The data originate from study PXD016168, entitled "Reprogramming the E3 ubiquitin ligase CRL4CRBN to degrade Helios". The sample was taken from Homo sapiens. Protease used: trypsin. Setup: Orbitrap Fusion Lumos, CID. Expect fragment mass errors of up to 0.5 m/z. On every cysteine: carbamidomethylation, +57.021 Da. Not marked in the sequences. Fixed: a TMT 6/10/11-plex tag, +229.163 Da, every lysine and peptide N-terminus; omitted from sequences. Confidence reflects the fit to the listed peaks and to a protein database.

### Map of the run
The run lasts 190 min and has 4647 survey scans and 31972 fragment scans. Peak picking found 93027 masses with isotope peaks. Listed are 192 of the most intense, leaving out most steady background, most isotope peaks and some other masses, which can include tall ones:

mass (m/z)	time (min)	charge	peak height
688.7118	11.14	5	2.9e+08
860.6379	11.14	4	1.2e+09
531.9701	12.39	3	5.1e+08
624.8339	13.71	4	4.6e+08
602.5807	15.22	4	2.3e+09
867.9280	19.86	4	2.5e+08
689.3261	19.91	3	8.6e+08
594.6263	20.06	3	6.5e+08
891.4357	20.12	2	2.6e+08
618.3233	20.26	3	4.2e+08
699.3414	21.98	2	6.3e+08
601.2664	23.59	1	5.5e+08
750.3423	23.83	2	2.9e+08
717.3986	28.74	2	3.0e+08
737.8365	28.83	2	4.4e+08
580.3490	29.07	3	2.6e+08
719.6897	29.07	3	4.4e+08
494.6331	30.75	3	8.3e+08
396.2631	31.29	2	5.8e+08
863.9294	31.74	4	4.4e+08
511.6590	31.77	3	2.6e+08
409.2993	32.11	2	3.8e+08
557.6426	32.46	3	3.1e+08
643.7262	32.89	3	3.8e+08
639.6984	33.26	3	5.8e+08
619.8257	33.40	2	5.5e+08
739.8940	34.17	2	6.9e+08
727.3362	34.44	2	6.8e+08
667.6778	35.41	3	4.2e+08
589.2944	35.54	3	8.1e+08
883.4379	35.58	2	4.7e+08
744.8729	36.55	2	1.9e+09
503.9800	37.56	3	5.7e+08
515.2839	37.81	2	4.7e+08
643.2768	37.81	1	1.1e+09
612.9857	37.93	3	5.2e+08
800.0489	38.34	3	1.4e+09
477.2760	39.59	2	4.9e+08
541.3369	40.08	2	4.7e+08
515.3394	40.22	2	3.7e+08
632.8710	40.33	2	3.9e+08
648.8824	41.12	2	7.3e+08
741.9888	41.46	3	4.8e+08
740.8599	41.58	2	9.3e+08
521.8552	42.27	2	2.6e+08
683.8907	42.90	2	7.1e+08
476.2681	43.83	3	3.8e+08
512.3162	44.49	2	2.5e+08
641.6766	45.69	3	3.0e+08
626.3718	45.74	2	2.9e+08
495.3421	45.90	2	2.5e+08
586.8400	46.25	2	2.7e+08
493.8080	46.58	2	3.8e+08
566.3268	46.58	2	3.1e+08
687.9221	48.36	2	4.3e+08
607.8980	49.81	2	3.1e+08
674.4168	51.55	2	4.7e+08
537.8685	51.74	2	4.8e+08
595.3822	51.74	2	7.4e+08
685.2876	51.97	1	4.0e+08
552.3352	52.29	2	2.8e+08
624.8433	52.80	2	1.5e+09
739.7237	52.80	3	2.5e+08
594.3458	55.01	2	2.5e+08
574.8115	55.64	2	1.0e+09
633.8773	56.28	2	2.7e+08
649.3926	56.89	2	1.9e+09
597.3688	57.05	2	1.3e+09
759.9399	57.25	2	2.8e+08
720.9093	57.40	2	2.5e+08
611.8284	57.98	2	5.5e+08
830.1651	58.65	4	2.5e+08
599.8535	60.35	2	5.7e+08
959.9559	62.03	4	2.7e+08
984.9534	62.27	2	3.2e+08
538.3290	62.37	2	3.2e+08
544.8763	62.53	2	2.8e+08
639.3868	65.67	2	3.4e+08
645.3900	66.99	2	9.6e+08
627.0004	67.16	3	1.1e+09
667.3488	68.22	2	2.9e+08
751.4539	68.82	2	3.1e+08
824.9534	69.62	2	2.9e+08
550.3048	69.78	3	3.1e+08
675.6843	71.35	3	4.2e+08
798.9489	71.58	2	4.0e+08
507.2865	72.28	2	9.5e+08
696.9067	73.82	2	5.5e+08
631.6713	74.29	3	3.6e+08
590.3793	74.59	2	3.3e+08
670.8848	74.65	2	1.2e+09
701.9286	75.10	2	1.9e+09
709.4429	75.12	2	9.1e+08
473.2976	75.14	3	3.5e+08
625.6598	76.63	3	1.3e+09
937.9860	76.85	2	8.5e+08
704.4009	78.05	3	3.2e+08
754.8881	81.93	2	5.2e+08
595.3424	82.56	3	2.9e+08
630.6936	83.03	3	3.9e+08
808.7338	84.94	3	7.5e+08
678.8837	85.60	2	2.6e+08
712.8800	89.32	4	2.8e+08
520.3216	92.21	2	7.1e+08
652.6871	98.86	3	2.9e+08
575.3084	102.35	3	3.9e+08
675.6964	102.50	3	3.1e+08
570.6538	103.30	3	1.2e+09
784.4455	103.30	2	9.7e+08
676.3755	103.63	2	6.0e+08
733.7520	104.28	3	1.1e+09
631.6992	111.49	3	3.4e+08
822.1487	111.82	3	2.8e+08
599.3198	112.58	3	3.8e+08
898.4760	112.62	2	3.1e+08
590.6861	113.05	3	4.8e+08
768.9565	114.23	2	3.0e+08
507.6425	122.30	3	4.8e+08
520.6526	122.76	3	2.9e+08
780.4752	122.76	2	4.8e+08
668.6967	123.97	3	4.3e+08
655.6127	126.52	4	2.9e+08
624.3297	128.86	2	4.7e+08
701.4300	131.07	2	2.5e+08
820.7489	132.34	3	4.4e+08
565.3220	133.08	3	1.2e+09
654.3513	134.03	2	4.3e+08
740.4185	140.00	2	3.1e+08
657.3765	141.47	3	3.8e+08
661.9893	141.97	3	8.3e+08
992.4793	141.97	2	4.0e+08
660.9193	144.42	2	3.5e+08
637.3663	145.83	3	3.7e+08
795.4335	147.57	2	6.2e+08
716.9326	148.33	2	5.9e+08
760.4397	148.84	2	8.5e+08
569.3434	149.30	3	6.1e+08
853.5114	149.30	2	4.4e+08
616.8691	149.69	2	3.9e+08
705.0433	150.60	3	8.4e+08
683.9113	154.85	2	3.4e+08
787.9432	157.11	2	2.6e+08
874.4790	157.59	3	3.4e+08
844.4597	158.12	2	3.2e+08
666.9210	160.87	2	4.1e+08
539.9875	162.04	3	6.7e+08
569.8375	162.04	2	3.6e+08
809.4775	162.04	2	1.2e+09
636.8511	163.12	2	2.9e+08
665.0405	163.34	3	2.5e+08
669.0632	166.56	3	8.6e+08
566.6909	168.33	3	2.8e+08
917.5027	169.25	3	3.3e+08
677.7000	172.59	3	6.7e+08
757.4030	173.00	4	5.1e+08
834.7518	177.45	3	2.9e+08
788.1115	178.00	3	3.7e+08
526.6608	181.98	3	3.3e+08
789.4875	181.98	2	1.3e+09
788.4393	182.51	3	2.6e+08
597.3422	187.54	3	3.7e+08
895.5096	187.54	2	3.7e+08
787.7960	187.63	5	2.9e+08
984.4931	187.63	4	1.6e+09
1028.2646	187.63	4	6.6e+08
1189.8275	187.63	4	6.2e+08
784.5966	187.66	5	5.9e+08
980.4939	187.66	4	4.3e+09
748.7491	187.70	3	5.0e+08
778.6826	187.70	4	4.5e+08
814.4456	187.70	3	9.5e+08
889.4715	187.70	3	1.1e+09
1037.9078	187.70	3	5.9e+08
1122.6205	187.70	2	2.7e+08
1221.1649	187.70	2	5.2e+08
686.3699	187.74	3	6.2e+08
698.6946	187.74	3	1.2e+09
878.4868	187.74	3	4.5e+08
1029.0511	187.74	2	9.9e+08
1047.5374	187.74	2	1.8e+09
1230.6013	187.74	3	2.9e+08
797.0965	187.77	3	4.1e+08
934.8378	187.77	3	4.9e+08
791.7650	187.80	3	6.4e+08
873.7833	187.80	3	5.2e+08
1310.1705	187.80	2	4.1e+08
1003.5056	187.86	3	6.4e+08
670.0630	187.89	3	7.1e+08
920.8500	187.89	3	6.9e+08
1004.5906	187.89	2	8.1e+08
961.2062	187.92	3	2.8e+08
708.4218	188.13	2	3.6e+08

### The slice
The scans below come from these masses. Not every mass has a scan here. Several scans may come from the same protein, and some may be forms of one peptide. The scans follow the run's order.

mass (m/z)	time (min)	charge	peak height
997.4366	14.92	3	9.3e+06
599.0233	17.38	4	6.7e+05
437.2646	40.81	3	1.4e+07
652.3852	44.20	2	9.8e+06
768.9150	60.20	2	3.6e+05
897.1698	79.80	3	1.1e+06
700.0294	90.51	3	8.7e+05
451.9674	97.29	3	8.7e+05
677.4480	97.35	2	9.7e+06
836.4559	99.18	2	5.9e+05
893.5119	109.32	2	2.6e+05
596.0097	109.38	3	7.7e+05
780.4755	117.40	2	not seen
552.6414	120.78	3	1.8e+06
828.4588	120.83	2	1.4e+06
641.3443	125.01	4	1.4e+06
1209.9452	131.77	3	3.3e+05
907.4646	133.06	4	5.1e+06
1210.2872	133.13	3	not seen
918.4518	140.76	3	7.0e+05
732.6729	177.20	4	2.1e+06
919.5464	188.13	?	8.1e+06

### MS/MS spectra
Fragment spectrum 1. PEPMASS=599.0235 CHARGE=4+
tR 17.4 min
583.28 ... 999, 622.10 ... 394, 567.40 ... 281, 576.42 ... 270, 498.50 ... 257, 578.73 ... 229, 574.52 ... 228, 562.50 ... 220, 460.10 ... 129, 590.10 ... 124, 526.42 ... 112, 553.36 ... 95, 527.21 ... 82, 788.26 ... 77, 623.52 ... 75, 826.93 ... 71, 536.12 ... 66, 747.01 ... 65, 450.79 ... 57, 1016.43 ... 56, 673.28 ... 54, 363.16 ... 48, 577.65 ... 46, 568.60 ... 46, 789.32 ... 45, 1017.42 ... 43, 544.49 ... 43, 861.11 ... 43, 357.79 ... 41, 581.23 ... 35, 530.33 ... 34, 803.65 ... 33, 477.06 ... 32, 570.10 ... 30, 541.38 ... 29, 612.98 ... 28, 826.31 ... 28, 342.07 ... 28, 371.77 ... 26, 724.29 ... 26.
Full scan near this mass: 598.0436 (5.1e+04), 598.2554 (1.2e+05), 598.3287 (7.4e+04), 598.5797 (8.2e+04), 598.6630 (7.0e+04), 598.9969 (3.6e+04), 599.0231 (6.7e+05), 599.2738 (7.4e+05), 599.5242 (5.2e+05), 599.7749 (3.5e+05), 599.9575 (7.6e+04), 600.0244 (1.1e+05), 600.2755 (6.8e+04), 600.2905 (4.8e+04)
Ions assigned:
mz,ion
363.16,y3 +STR
673.28,y5 +M[Oxidation]Y
788.26,y6 +D
1016.43,y8 +DI
622.10,y10++ +PE
826.31,y14++
371.77,b4++
576.42,b8++
460.10,b10+++ +PE
747.01,b11++ +D
498.50,b11+++
861.11,b13++ +ID
574.52,b13+++
567.40,b8-H2O++
526.42,y4 or y13-H2O+++
789.32,y6 isotope
1017.42,y8 isotope
Suggested sequence: LM[Oxidation]DHGQSHPEDIDM[Oxidation]YSTR
Chance of being right: 90%
Close rivals: none close
Protein: MICOS complex subunit MIC27 (APOOL, Q6UXV4)

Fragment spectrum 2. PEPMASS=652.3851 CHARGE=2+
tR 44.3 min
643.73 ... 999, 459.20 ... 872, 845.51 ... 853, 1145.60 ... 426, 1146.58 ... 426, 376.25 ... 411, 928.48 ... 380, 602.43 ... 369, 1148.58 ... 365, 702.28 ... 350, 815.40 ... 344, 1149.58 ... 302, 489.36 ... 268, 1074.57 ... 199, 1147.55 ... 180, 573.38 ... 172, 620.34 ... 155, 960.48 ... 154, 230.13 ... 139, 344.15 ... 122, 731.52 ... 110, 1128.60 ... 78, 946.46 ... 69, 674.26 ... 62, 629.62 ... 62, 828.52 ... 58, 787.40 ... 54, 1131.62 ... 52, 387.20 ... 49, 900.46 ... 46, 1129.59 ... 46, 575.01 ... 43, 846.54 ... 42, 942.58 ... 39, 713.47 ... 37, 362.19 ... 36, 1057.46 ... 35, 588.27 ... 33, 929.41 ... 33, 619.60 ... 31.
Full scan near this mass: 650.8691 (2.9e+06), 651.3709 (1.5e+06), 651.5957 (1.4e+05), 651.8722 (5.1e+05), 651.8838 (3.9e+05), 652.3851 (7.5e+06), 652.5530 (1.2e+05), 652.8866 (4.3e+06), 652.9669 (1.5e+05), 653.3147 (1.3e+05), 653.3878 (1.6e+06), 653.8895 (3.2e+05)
Ions assigned:
mz,ion
376.25,y1 +K
489.36,y2 +L
602.43,y3 +L
731.52,y4 +E
845.51,y5 +N
960.48,y6 +D
344.15,b1 +N
459.20,b2 +D
573.38,b3 +N
702.28,b4 +E
815.40,b5 +L
928.48,b6 +L
713.47,y4-H2O
828.52,y5-NH3
942.58,y6-H2O
674.26,a4
787.40,a5
900.46,a6
643.73,parent-H2O++
846.54,y5 isotope
929.41,b6 isotope
Suggested sequence: NDNELLK
Chance of being right: 99%
Close rivals: none close
Protein: CTD small phosphatase-like protein 2 (CTDSPL2, Q05D32)

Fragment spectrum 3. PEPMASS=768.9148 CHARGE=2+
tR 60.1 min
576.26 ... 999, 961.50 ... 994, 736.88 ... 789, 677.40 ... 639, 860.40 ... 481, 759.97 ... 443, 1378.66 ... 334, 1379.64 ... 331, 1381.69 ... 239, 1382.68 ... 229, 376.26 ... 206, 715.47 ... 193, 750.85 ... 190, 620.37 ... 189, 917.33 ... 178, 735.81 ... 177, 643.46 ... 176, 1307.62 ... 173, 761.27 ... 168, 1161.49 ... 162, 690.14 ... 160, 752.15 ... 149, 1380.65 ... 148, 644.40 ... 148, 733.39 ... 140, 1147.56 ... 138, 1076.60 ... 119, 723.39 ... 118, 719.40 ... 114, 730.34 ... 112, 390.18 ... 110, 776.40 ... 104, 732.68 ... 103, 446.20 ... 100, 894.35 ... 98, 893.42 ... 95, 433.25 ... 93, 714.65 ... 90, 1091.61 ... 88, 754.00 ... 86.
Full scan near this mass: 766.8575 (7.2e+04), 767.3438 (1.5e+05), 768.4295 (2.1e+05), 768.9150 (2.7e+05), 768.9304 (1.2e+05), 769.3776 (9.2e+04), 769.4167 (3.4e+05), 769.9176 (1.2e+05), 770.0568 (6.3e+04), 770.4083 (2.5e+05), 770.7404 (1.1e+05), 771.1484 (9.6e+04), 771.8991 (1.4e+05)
Ions assigned:
mz,ion
376.26,y1 +K
620.37,y3 +PF
677.40,y4 +G
776.40,y5 +V
961.50,y8 +GGA
1076.60,y9 +D
1147.56,y10 +A
390.18,b1 +C
576.26,b3 +AD
690.14,b5 +GG
761.27,b6 +A
860.40,b7 +V
917.33,b8 +G
1161.49,b10 +PF
433.25,a2
759.97,parent-H2O++
Suggested sequence: CADGGAVGPFK
Chance of being right: 99%
Close rivals: none close
Protein: Lysine-specific demethylase 9 (RSBN1, Q5VWQ0)

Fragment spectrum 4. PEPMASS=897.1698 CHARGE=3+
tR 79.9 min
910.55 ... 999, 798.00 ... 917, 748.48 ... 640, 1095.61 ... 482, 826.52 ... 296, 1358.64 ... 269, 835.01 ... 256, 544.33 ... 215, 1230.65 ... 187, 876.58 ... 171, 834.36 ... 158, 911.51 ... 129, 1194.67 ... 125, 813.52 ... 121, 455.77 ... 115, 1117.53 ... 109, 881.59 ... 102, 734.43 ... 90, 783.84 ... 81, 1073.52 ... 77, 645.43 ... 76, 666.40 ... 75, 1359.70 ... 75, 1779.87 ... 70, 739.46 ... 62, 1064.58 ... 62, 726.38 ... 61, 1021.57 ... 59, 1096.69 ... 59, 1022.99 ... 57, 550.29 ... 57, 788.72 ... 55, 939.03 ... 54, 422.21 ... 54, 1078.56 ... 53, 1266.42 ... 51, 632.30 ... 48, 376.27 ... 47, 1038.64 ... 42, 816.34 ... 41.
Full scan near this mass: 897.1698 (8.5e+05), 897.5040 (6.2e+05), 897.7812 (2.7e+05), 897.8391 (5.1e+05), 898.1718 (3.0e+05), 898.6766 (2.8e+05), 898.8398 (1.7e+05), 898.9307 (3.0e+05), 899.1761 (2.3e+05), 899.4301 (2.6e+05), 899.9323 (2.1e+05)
Ions assigned:
mz,ion
376.27,y1 +K
544.33,y3 +PA
645.43,y4 +T
813.52,y6 +PA
910.55,y7 +P
455.77,y7++
1038.64,y8 +Q
1095.61,y9 +G
1194.67,y10 +V
666.40,y11++ +H
632.30,b4
834.36,b6 +TT
1117.53,b9 +PSV
1230.65,b10 +I
1358.64,b11 +Q
748.48,b12++ +H
798.00,b13++ +V
826.52,b14++ +G
1779.87,b15 +Q
939.03,b16++ +P
1022.99,b18++ +PA
1073.52,b19++ +T
1021.57,y8-NH3
1078.56,y9-NH3
816.34,b6-H2O
739.46,b12-H2O++
881.59,b15-H2O++
1064.58,b19-H2O++
911.51,y7 isotope
1096.69,y9 isotope
1359.70,b11 isotope
Suggested sequence: SSVETTPSVIQHVGQPPATPAK
Chance of being right: 99%
Close rivals: none close
Protein: BCL-6 corepressor (BCOR, Q6W2J9)

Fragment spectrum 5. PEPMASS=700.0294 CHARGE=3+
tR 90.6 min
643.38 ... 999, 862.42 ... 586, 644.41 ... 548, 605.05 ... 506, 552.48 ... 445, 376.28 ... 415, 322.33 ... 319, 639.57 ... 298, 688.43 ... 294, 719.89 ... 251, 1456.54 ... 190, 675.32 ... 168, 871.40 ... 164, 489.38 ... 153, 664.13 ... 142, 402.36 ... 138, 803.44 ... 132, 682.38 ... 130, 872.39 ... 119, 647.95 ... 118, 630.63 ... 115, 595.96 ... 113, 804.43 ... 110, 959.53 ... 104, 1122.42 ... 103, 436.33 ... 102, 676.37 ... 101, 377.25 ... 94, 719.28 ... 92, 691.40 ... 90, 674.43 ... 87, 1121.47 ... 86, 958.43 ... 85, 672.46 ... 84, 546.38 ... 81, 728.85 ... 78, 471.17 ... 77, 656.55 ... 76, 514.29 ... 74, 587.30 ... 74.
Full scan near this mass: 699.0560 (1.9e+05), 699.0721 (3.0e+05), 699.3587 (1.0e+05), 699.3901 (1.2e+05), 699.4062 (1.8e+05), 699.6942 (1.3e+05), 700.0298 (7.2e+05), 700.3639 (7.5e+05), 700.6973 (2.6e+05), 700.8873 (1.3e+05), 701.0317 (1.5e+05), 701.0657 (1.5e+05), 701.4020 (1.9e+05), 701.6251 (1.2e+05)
Ions assigned:
mz,ion
376.28,y1 +K
489.38,y2 +I
546.38,y3 +G
643.38,y4 +P
322.33,y4++
803.44,y5 +C
664.13,y10++
675.32,b4
871.40,b6 +PV
436.33,b6++
958.43,b7 +S
1121.47,b8 +Y
605.05,b9++ +S
959.53,y7-H2O
552.48,b8-H2O++
595.96,b9-H2O++
639.57,b10-H2O++
719.28,b11-H2O++
402.36,y5++ or b2
377.25,y1 isotope
644.41,y4 isotope
Suggested sequence: GDICPVSYSSCPGIK
Chance of being right: 99%
Close rivals: none close
Protein: Phosphatidylinositol polyphosphate 5-phosphatase type IV (INPP5E, Q9NRR6)

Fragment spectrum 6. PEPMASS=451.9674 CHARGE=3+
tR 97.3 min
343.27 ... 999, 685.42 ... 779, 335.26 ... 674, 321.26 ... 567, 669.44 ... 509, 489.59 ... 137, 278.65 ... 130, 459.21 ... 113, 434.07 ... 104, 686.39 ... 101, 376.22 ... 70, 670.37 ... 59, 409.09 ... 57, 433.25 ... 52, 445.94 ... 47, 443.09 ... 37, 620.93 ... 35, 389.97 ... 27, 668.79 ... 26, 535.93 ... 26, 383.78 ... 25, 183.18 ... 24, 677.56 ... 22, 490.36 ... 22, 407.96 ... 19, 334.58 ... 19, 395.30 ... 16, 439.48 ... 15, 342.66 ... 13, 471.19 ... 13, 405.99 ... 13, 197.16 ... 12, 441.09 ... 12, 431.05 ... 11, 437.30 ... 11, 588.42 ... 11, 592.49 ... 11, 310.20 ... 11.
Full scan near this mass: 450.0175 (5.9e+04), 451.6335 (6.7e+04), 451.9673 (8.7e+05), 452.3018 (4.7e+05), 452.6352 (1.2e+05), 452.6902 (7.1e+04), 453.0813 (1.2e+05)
Ions assigned:
mz,ion
376.22,y1 +K
685.42,y4 +PVL
343.27,y4++
459.21,b2 +TQ
278.65,b3++ +P
669.44,b4 +I
335.26,b4++
383.78,b5++ +P
433.25,b6++ +V
489.59,b7++ +L
445.94,parent-H2O+++
670.37,b4 isotope
686.39,y4 isotope
Suggested sequence: TQPIPVLK
Chance of being right: 99%
Close rivals: none close
Protein: Lysine-specific demethylase 9 (RSBN1, Q5VWQ0)

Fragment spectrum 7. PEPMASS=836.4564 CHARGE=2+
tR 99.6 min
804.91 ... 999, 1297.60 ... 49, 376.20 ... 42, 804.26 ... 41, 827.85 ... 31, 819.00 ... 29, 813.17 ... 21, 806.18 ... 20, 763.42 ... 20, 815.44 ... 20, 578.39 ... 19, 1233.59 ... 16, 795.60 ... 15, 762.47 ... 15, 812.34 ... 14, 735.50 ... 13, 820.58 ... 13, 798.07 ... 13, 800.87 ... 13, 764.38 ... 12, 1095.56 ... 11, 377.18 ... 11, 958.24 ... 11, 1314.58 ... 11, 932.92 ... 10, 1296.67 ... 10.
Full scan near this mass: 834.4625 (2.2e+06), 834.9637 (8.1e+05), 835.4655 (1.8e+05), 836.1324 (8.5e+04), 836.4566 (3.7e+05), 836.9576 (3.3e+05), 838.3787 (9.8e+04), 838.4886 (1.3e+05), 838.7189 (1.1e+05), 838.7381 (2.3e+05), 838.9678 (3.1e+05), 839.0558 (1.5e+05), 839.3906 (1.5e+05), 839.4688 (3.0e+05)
Ions assigned:
mz,ion
376.20,y1 +K
578.39,y3 +SD
763.42,b4
377.18,y1 isotope
764.38,b4 isotope
Suggested sequence: EQYLM[Oxidation]AISDK
Chance of being right: 90%
Close rivals: none close
Protein: Golgin subfamily B member 1 (GOLGB1, Q14789)

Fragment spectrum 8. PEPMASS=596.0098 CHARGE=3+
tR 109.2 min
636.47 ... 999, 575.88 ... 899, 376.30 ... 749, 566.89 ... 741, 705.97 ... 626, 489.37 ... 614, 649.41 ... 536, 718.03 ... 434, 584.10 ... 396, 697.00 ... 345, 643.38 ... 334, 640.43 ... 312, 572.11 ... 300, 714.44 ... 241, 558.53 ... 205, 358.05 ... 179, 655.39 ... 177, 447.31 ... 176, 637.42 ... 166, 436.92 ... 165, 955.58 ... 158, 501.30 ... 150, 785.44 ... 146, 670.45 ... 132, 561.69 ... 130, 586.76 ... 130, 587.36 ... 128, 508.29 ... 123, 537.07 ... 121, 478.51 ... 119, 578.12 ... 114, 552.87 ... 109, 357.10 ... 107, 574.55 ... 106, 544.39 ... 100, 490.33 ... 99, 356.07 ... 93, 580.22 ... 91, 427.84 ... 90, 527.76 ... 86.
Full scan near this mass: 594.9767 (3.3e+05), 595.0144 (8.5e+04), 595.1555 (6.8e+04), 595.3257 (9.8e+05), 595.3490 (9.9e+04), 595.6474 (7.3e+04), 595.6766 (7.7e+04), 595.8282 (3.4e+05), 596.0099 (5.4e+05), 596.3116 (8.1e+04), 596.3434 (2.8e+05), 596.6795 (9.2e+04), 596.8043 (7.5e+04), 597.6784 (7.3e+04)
Ions assigned:
mz,ion
376.30,y1 +K
489.37,y2 +I
636.47,y3 +F
508.29,y6++ +TN[Deamidated]Y
537.07,y7++ +G
572.11,y8++ +A
544.39,b3 +SQV
643.38,b4 +V
714.44,b5 +A
436.92,b7++ +GT
575.88,b9++ +N[Deamidated]Y
649.41,b10++ +F
705.97,b11++ +I
427.84,b7-H2O++
566.89,b9-H2O++
640.43,b10-H2O++
697.00,b11-H2O++
490.33,y2 isotope
637.42,y3 isotope
Suggested sequence: SQVVAGTN[Deamidated]YFIK
Chance of being right: 95%
Close rivals: none close
Protein: Cystatin-B (CSTB, P04080)

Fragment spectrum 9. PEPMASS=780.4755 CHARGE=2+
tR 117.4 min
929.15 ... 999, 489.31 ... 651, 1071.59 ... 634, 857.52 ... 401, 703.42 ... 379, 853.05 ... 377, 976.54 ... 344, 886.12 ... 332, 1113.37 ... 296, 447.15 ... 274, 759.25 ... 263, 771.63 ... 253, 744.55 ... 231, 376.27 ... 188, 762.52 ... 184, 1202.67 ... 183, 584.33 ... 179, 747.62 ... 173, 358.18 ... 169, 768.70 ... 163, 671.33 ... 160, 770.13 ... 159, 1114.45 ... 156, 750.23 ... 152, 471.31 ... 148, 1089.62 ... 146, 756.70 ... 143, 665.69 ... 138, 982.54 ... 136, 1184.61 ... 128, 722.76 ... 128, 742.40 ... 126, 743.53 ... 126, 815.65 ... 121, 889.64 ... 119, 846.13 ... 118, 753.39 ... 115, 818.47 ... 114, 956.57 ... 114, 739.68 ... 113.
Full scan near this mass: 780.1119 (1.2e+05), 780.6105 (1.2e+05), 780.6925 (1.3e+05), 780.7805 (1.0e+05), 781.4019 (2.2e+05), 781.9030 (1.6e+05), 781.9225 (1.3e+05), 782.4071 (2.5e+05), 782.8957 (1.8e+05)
Ions assigned:
mz,ion
376.27,y1 +K
489.31,y2 +I
703.42,y4 +VD
818.47,y5 +D
976.54,y7 +SA
1089.62,y8 +L
1202.67,y9 +L
358.18,b1 +Q
471.31,b2 +L
584.33,b3 +L
671.33,b4 +S
742.40,b5 +A
857.52,b6 +D
956.57,b7 +V
1071.59,b8 +D
1184.61,b9 +I
771.63,parent-H2O++
Suggested sequence: QLLSADVDIK
Chance of being right: 99%
Close rivals: none close
Protein: Vesicle-fusing ATPase (NSF, P46459)

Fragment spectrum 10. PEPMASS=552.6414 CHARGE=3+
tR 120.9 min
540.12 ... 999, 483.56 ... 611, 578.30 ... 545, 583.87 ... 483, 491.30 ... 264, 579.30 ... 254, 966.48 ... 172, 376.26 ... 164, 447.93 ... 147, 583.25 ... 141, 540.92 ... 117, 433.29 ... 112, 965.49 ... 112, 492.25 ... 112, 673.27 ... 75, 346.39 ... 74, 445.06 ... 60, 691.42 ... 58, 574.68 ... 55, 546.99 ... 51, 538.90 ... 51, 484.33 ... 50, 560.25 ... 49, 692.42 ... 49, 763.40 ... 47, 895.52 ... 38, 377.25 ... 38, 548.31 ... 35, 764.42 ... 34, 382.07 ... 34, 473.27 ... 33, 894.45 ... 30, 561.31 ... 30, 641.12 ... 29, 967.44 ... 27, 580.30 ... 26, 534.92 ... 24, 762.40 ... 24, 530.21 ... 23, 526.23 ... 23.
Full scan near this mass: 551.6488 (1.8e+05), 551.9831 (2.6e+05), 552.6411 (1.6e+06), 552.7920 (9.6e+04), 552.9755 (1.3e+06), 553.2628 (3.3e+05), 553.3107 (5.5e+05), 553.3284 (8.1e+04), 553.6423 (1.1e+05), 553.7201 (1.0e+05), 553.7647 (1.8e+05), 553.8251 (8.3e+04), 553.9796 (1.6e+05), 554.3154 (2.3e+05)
Compared with scan 7, this peptide measures about 16.00 Da lighter. Recurring here: that scan's b4, y1 and y3.
Ions assigned:
mz,ion
376.26,y1 +K
491.30,y2 +D
578.30,y3 +S
691.42,y4 +I
762.40,y5 +A
763.40,b4
894.45,b5 +M
447.93,b5++
965.49,b6 +A
483.56,b6++
540.12,b7++ +I
583.25,b8++ +S
473.27,y2-H2O
560.25,y3-H2O
377.25,y1 isotope
492.25,y2 isotope
579.30,y3 isotope
Suggested sequence: EQYLMAISDK
Chance of being right: 99%
Close rivals: none close
Protein: Golgin subfamily B member 1 (GOLGB1, Q14789)

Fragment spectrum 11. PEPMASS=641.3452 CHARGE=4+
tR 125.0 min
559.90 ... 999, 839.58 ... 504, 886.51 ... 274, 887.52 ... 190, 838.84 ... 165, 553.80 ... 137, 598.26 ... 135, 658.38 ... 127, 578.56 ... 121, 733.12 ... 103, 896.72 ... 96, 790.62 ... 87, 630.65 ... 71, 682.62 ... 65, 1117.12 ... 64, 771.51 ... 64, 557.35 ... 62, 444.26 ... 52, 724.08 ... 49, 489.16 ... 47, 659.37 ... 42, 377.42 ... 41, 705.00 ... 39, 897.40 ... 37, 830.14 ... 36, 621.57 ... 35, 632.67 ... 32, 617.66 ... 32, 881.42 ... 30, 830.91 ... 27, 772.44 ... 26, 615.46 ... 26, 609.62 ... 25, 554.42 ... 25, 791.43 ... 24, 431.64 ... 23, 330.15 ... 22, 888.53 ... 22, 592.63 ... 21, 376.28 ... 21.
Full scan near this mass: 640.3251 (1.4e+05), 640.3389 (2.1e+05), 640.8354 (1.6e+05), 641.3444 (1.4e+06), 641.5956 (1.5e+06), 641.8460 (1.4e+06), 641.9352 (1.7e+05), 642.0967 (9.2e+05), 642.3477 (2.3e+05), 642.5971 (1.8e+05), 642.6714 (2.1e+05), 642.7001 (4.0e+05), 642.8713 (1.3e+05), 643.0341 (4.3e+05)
Ions assigned:
mz,ion
578.56,y10++
682.62,y12++ +AH
733.12,y13++ +T
790.62,y14++ +D
838.84,y15++ +P
559.90,y15+++
896.72,y16++ +D
598.26,y16+++
444.26,b2 +VD
557.35,b3 +L
658.38,b4 +T
771.51,b5 +L
886.51,b6 +D
553.80,y15-H2O+++
659.37,b4 isotope
772.44,b5 isotope
887.52,b6 isotope
Suggested sequence: VDLTLDPDTAHPALMLSPDRR
Chance of being right: 99%
Close rivals: none close
Protein: E3 ubiquitin-protein ligase TRIM41 (TRIM41, Q8WV44)

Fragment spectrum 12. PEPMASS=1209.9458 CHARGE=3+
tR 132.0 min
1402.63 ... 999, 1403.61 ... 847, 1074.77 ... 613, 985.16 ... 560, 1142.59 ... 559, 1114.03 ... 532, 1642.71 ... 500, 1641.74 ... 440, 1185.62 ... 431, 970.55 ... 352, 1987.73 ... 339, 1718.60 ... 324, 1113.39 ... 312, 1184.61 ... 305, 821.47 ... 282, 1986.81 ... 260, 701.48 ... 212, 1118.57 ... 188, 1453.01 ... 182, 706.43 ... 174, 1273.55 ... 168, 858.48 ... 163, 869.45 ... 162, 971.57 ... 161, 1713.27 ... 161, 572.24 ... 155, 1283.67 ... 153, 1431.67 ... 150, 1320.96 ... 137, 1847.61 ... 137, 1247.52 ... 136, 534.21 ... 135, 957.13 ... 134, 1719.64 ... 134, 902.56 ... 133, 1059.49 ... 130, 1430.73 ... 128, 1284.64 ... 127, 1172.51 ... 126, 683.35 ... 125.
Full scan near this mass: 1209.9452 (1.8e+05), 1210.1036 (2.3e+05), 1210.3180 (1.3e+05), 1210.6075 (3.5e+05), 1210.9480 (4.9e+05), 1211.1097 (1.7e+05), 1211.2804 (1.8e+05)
Ions assigned:
mz,ion
534.21,y3 +GTK
706.43,y5 +AT
869.45,y6 +Y
970.55,y7 +T
1184.61,y9 +TL
1283.67,y10 +V
1641.74,y14
821.47,y14++
957.13,y17++ +ATV
1114.03,y20++ +PSE
902.56,b6
1273.55,b9 +QDQ
1402.63,b10 +E
858.48,b13++ +PSE
1986.81,b16 +ATV
985.16,b16-H2O++
971.57,y7 isotope
1284.64,y10 isotope
1403.61,b10 isotope
1642.71,y14 isotope
1987.73,b16 isotope
Suggested sequence: VIETTEQDQEPSEATVGN[Deamidated]GEVTLTYATGTK
Chance of being right: 55%
Close rivals: none close
Protein: Nuclear factor NF-kappa-B p105 subunit (NFKB1, P19838), if the peptide is right

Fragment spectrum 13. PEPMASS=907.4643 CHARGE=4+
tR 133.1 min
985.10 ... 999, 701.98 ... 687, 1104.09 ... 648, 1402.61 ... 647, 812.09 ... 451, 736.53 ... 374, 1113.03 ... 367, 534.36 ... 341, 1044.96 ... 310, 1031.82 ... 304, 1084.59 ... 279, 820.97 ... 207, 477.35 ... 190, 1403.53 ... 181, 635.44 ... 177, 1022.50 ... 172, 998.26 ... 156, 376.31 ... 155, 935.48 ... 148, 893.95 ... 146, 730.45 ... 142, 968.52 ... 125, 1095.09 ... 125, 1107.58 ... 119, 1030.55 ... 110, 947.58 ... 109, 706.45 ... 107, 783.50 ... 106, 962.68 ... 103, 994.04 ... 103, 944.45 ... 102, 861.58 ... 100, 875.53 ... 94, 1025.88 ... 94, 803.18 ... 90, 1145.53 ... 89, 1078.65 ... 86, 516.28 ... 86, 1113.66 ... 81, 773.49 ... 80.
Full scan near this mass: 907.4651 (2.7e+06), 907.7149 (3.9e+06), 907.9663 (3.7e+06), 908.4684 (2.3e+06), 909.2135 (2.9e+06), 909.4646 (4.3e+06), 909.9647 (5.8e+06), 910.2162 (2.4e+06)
Ions assigned:
mz,ion
376.31,y1 +K
477.35,y2 +T
534.36,y3 +G
635.44,y4 +T
706.45,y5 +A
820.97,y14++
1113.03,y20++
773.49,b5
1030.55,b7 +EQ
1145.53,b8 +D
1402.61,b10 +QE
701.98,b10++
893.95,b14++
944.45,b15++ +T
994.04,b16++ +V
1022.50,b17++ +G
861.58,y15-H2O++
947.58,y17-H2O++
1104.09,y20-H2O++
935.48,b15-H2O++
985.10,b16-H2O++
516.28,y3-H2O or b7++
1403.53,b10 isotope
Suggested sequence: VIETTEQDQEPSEATVGNGEVTLTYATGTK
Chance of being right: 90%
Close rivals: none close
Protein: Nuclear factor NF-kappa-B p105 subunit (NFKB1, P19838)

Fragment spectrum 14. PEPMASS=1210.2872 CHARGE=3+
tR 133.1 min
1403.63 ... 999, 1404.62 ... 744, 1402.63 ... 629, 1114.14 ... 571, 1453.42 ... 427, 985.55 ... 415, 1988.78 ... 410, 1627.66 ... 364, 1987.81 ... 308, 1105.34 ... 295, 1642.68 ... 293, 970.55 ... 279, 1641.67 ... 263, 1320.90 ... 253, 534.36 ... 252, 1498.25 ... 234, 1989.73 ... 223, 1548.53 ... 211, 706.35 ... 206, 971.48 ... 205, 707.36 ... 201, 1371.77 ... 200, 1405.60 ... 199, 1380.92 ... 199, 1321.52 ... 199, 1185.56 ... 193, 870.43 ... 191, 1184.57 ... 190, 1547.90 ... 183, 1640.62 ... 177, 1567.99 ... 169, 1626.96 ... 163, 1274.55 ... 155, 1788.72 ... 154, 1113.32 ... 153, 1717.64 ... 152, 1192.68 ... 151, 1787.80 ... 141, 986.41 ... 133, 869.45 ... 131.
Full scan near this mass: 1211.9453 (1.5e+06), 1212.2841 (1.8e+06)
Ions assigned:
mz,ion
534.36,y3 +GTK
706.35,y5 +AT
869.45,y6 +Y
970.55,y7 +T
1184.57,y9 +TL
870.43,y15++
1113.32,y20++
1402.63,b10
1640.62,y14 or y29-H2O++
971.48,y7 isotope
Suggested sequence: VIETTEQDQEPSEATVGNGEVTLTYATGTK isolated at M+2
Chance of being right: 70%
Close rivals: VIETTEQDQ[Deamidated]EPSEATVGNGEVTLTYATGTK isolated at M+1 5%; VIETTEQ[Deamidated]DQEPSEATVGNGEVTLTYATGTK isolated at M+1 5%; VIETTEQDQEPSEATVGN[Deamidated]GEVTLTYATGTK isolated at M+1 5%
Protein: Nuclear factor NF-kappa-B p105 subunit (NFKB1, P19838)

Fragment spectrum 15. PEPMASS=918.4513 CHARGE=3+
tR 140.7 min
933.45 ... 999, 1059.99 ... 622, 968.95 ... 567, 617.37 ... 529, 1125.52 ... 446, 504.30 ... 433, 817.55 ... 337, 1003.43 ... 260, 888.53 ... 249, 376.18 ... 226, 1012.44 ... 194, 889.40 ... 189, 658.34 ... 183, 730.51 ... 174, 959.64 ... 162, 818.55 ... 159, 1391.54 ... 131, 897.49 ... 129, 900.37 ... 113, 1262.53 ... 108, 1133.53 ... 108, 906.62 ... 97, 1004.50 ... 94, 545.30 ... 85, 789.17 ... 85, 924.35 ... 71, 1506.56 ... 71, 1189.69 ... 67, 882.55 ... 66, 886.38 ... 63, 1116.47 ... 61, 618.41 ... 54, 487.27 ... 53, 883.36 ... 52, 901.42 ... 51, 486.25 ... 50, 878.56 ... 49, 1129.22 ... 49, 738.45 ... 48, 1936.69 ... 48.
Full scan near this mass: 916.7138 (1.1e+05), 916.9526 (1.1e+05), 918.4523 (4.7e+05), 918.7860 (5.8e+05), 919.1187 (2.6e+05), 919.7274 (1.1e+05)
Ions assigned:
mz,ion
376.18,y1 +K
504.30,y2 +Q
617.37,y3 +L
730.51,y4 +L
817.55,y5 +S
888.53,y6 +A
959.64,y7 +A
545.30,b3 +TDV
658.34,b4 +L
1133.53,b8
1262.53,b9 +E
1391.54,b10 +E
1506.56,b11 +D
1936.69,b15
1012.44,b16++ +S
1125.52,b18++ +LL
1189.69,b19++ +Q
486.25,y2-H2O
487.27,y2-NH3
1003.43,b16-H2O++
1059.99,b17-H2O++
968.95,b15++ or y15++
618.41,y3 isotope
818.55,y5 isotope
Suggested sequence: TDVLCADEEEDCQAASLLQK
Chance of being right: 99%
Close rivals: none close
Protein: BCL-6 corepressor (BCOR, Q6W2J9)

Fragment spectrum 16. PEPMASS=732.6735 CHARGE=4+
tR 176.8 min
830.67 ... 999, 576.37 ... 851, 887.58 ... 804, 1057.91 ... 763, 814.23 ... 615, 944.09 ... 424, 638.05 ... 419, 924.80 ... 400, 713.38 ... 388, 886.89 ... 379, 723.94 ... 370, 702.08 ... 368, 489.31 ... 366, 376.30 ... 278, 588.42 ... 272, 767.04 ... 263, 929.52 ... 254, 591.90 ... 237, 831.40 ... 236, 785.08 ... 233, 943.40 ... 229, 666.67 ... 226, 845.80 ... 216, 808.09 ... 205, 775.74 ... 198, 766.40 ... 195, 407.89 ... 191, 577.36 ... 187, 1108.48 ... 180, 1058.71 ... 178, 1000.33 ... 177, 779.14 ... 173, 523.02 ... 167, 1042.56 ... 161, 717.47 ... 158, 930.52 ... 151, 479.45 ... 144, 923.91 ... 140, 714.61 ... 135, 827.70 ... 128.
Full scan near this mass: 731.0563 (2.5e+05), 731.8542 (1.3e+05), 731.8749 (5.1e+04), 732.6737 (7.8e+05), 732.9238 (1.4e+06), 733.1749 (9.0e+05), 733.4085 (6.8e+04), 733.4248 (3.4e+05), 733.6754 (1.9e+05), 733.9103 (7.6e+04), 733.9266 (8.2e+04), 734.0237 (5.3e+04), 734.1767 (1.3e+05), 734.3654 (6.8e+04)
Ions assigned:
mz,ion
376.30,y1 +K
489.31,y2 +L
576.37,y3 +S
713.38,y4 +H
407.89,y5++ +T
929.52,y6 +D
1042.56,y7 +L
827.70,y13++
479.45,b4++
523.02,b5++ +S
588.42,b6++ +M
638.05,b7++ +V
666.67,b8++ +G
702.08,b9++ +A
766.40,b10++ +E
830.67,b11++ +Q
886.89,b12++ +L
943.40,b13++ +L
1000.33,b14++ +L
1057.91,b15++ +D
1108.48,b16++ +T
785.08,b17+++ +H
577.36,y3 isotope
930.52,y6 isotope
Suggested sequence: CKPISMVGAEQLLLDTHSLK
Chance of being right: 99%
Close rivals: none close
Protein: Vacuolar protein sorting-associated protein 53 homolog (VPS53, Q5VIR6)

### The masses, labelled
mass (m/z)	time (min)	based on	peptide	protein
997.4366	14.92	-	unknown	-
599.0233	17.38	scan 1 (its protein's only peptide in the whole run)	LM[Oxidation]DHGQSHPEDIDM[Oxidation]YSTR	APOOL (rests on one peptide)
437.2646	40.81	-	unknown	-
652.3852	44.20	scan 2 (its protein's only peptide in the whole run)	NDNELLK	CTDSPL2 (rests on one peptide)
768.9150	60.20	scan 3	CADGGAVGPFK	RSBN1
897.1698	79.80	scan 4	SSVETTPSVIQHVGQPPATPAK	BCOR
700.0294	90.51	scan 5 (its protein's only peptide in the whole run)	GDICPVSYSSCPGIK	INPP5E (rests on one peptide)
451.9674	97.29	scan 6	TQPIPVLK	RSBN1
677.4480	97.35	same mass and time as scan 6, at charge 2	TQPIPVLK	RSBN1
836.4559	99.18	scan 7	EQYLM[Oxidation]AISDK	GOLGB1
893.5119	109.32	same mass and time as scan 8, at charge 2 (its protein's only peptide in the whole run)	SQVVAGTN[Deamidated]YFIK	CSTB (rests on one peptide)
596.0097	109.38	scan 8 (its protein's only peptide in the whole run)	SQVVAGTN[Deamidated]YFIK	CSTB (rests on one peptide)
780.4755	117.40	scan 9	QLLSADVDIK	NSF
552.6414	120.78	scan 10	EQYLMAISDK	GOLGB1
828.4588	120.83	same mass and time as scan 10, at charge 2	EQYLMAISDK	GOLGB1
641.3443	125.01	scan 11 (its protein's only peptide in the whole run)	VDLTLDPDTAHPALMLSPDRR	TRIM41 (rests on one peptide)
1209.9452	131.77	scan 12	VIETTEQDQEPSEATVGN[Deamidated]GEVTLTYATGTK (uncertain)	NFKB1, if the peptide is right
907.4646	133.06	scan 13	VIETTEQDQEPSEATVGNGEVTLTYATGTK	NFKB1
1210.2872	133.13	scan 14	VIETTEQDQEPSEATVGNGEVTLTYATGTK isolated at M+2 (uncertain)	NFKB1
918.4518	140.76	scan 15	TDVLCADEEEDCQAASLLQK	BCOR
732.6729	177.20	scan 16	CKPISMVGAEQLLLDTHSLK	VPS53
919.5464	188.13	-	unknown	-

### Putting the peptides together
- Scans 3 and 6: 2 peptides of Lysine-specific demethylase 9 (RSBN1, Q5VWQ0). These scans cover residues 32-42 and 774-781 of its 802 residues.
- Scans 4 and 15: 2 peptides of BCL-6 corepressor (BCOR, Q6W2J9). These scans cover residues 586-607 and 1330-1349 of its 1755 residues.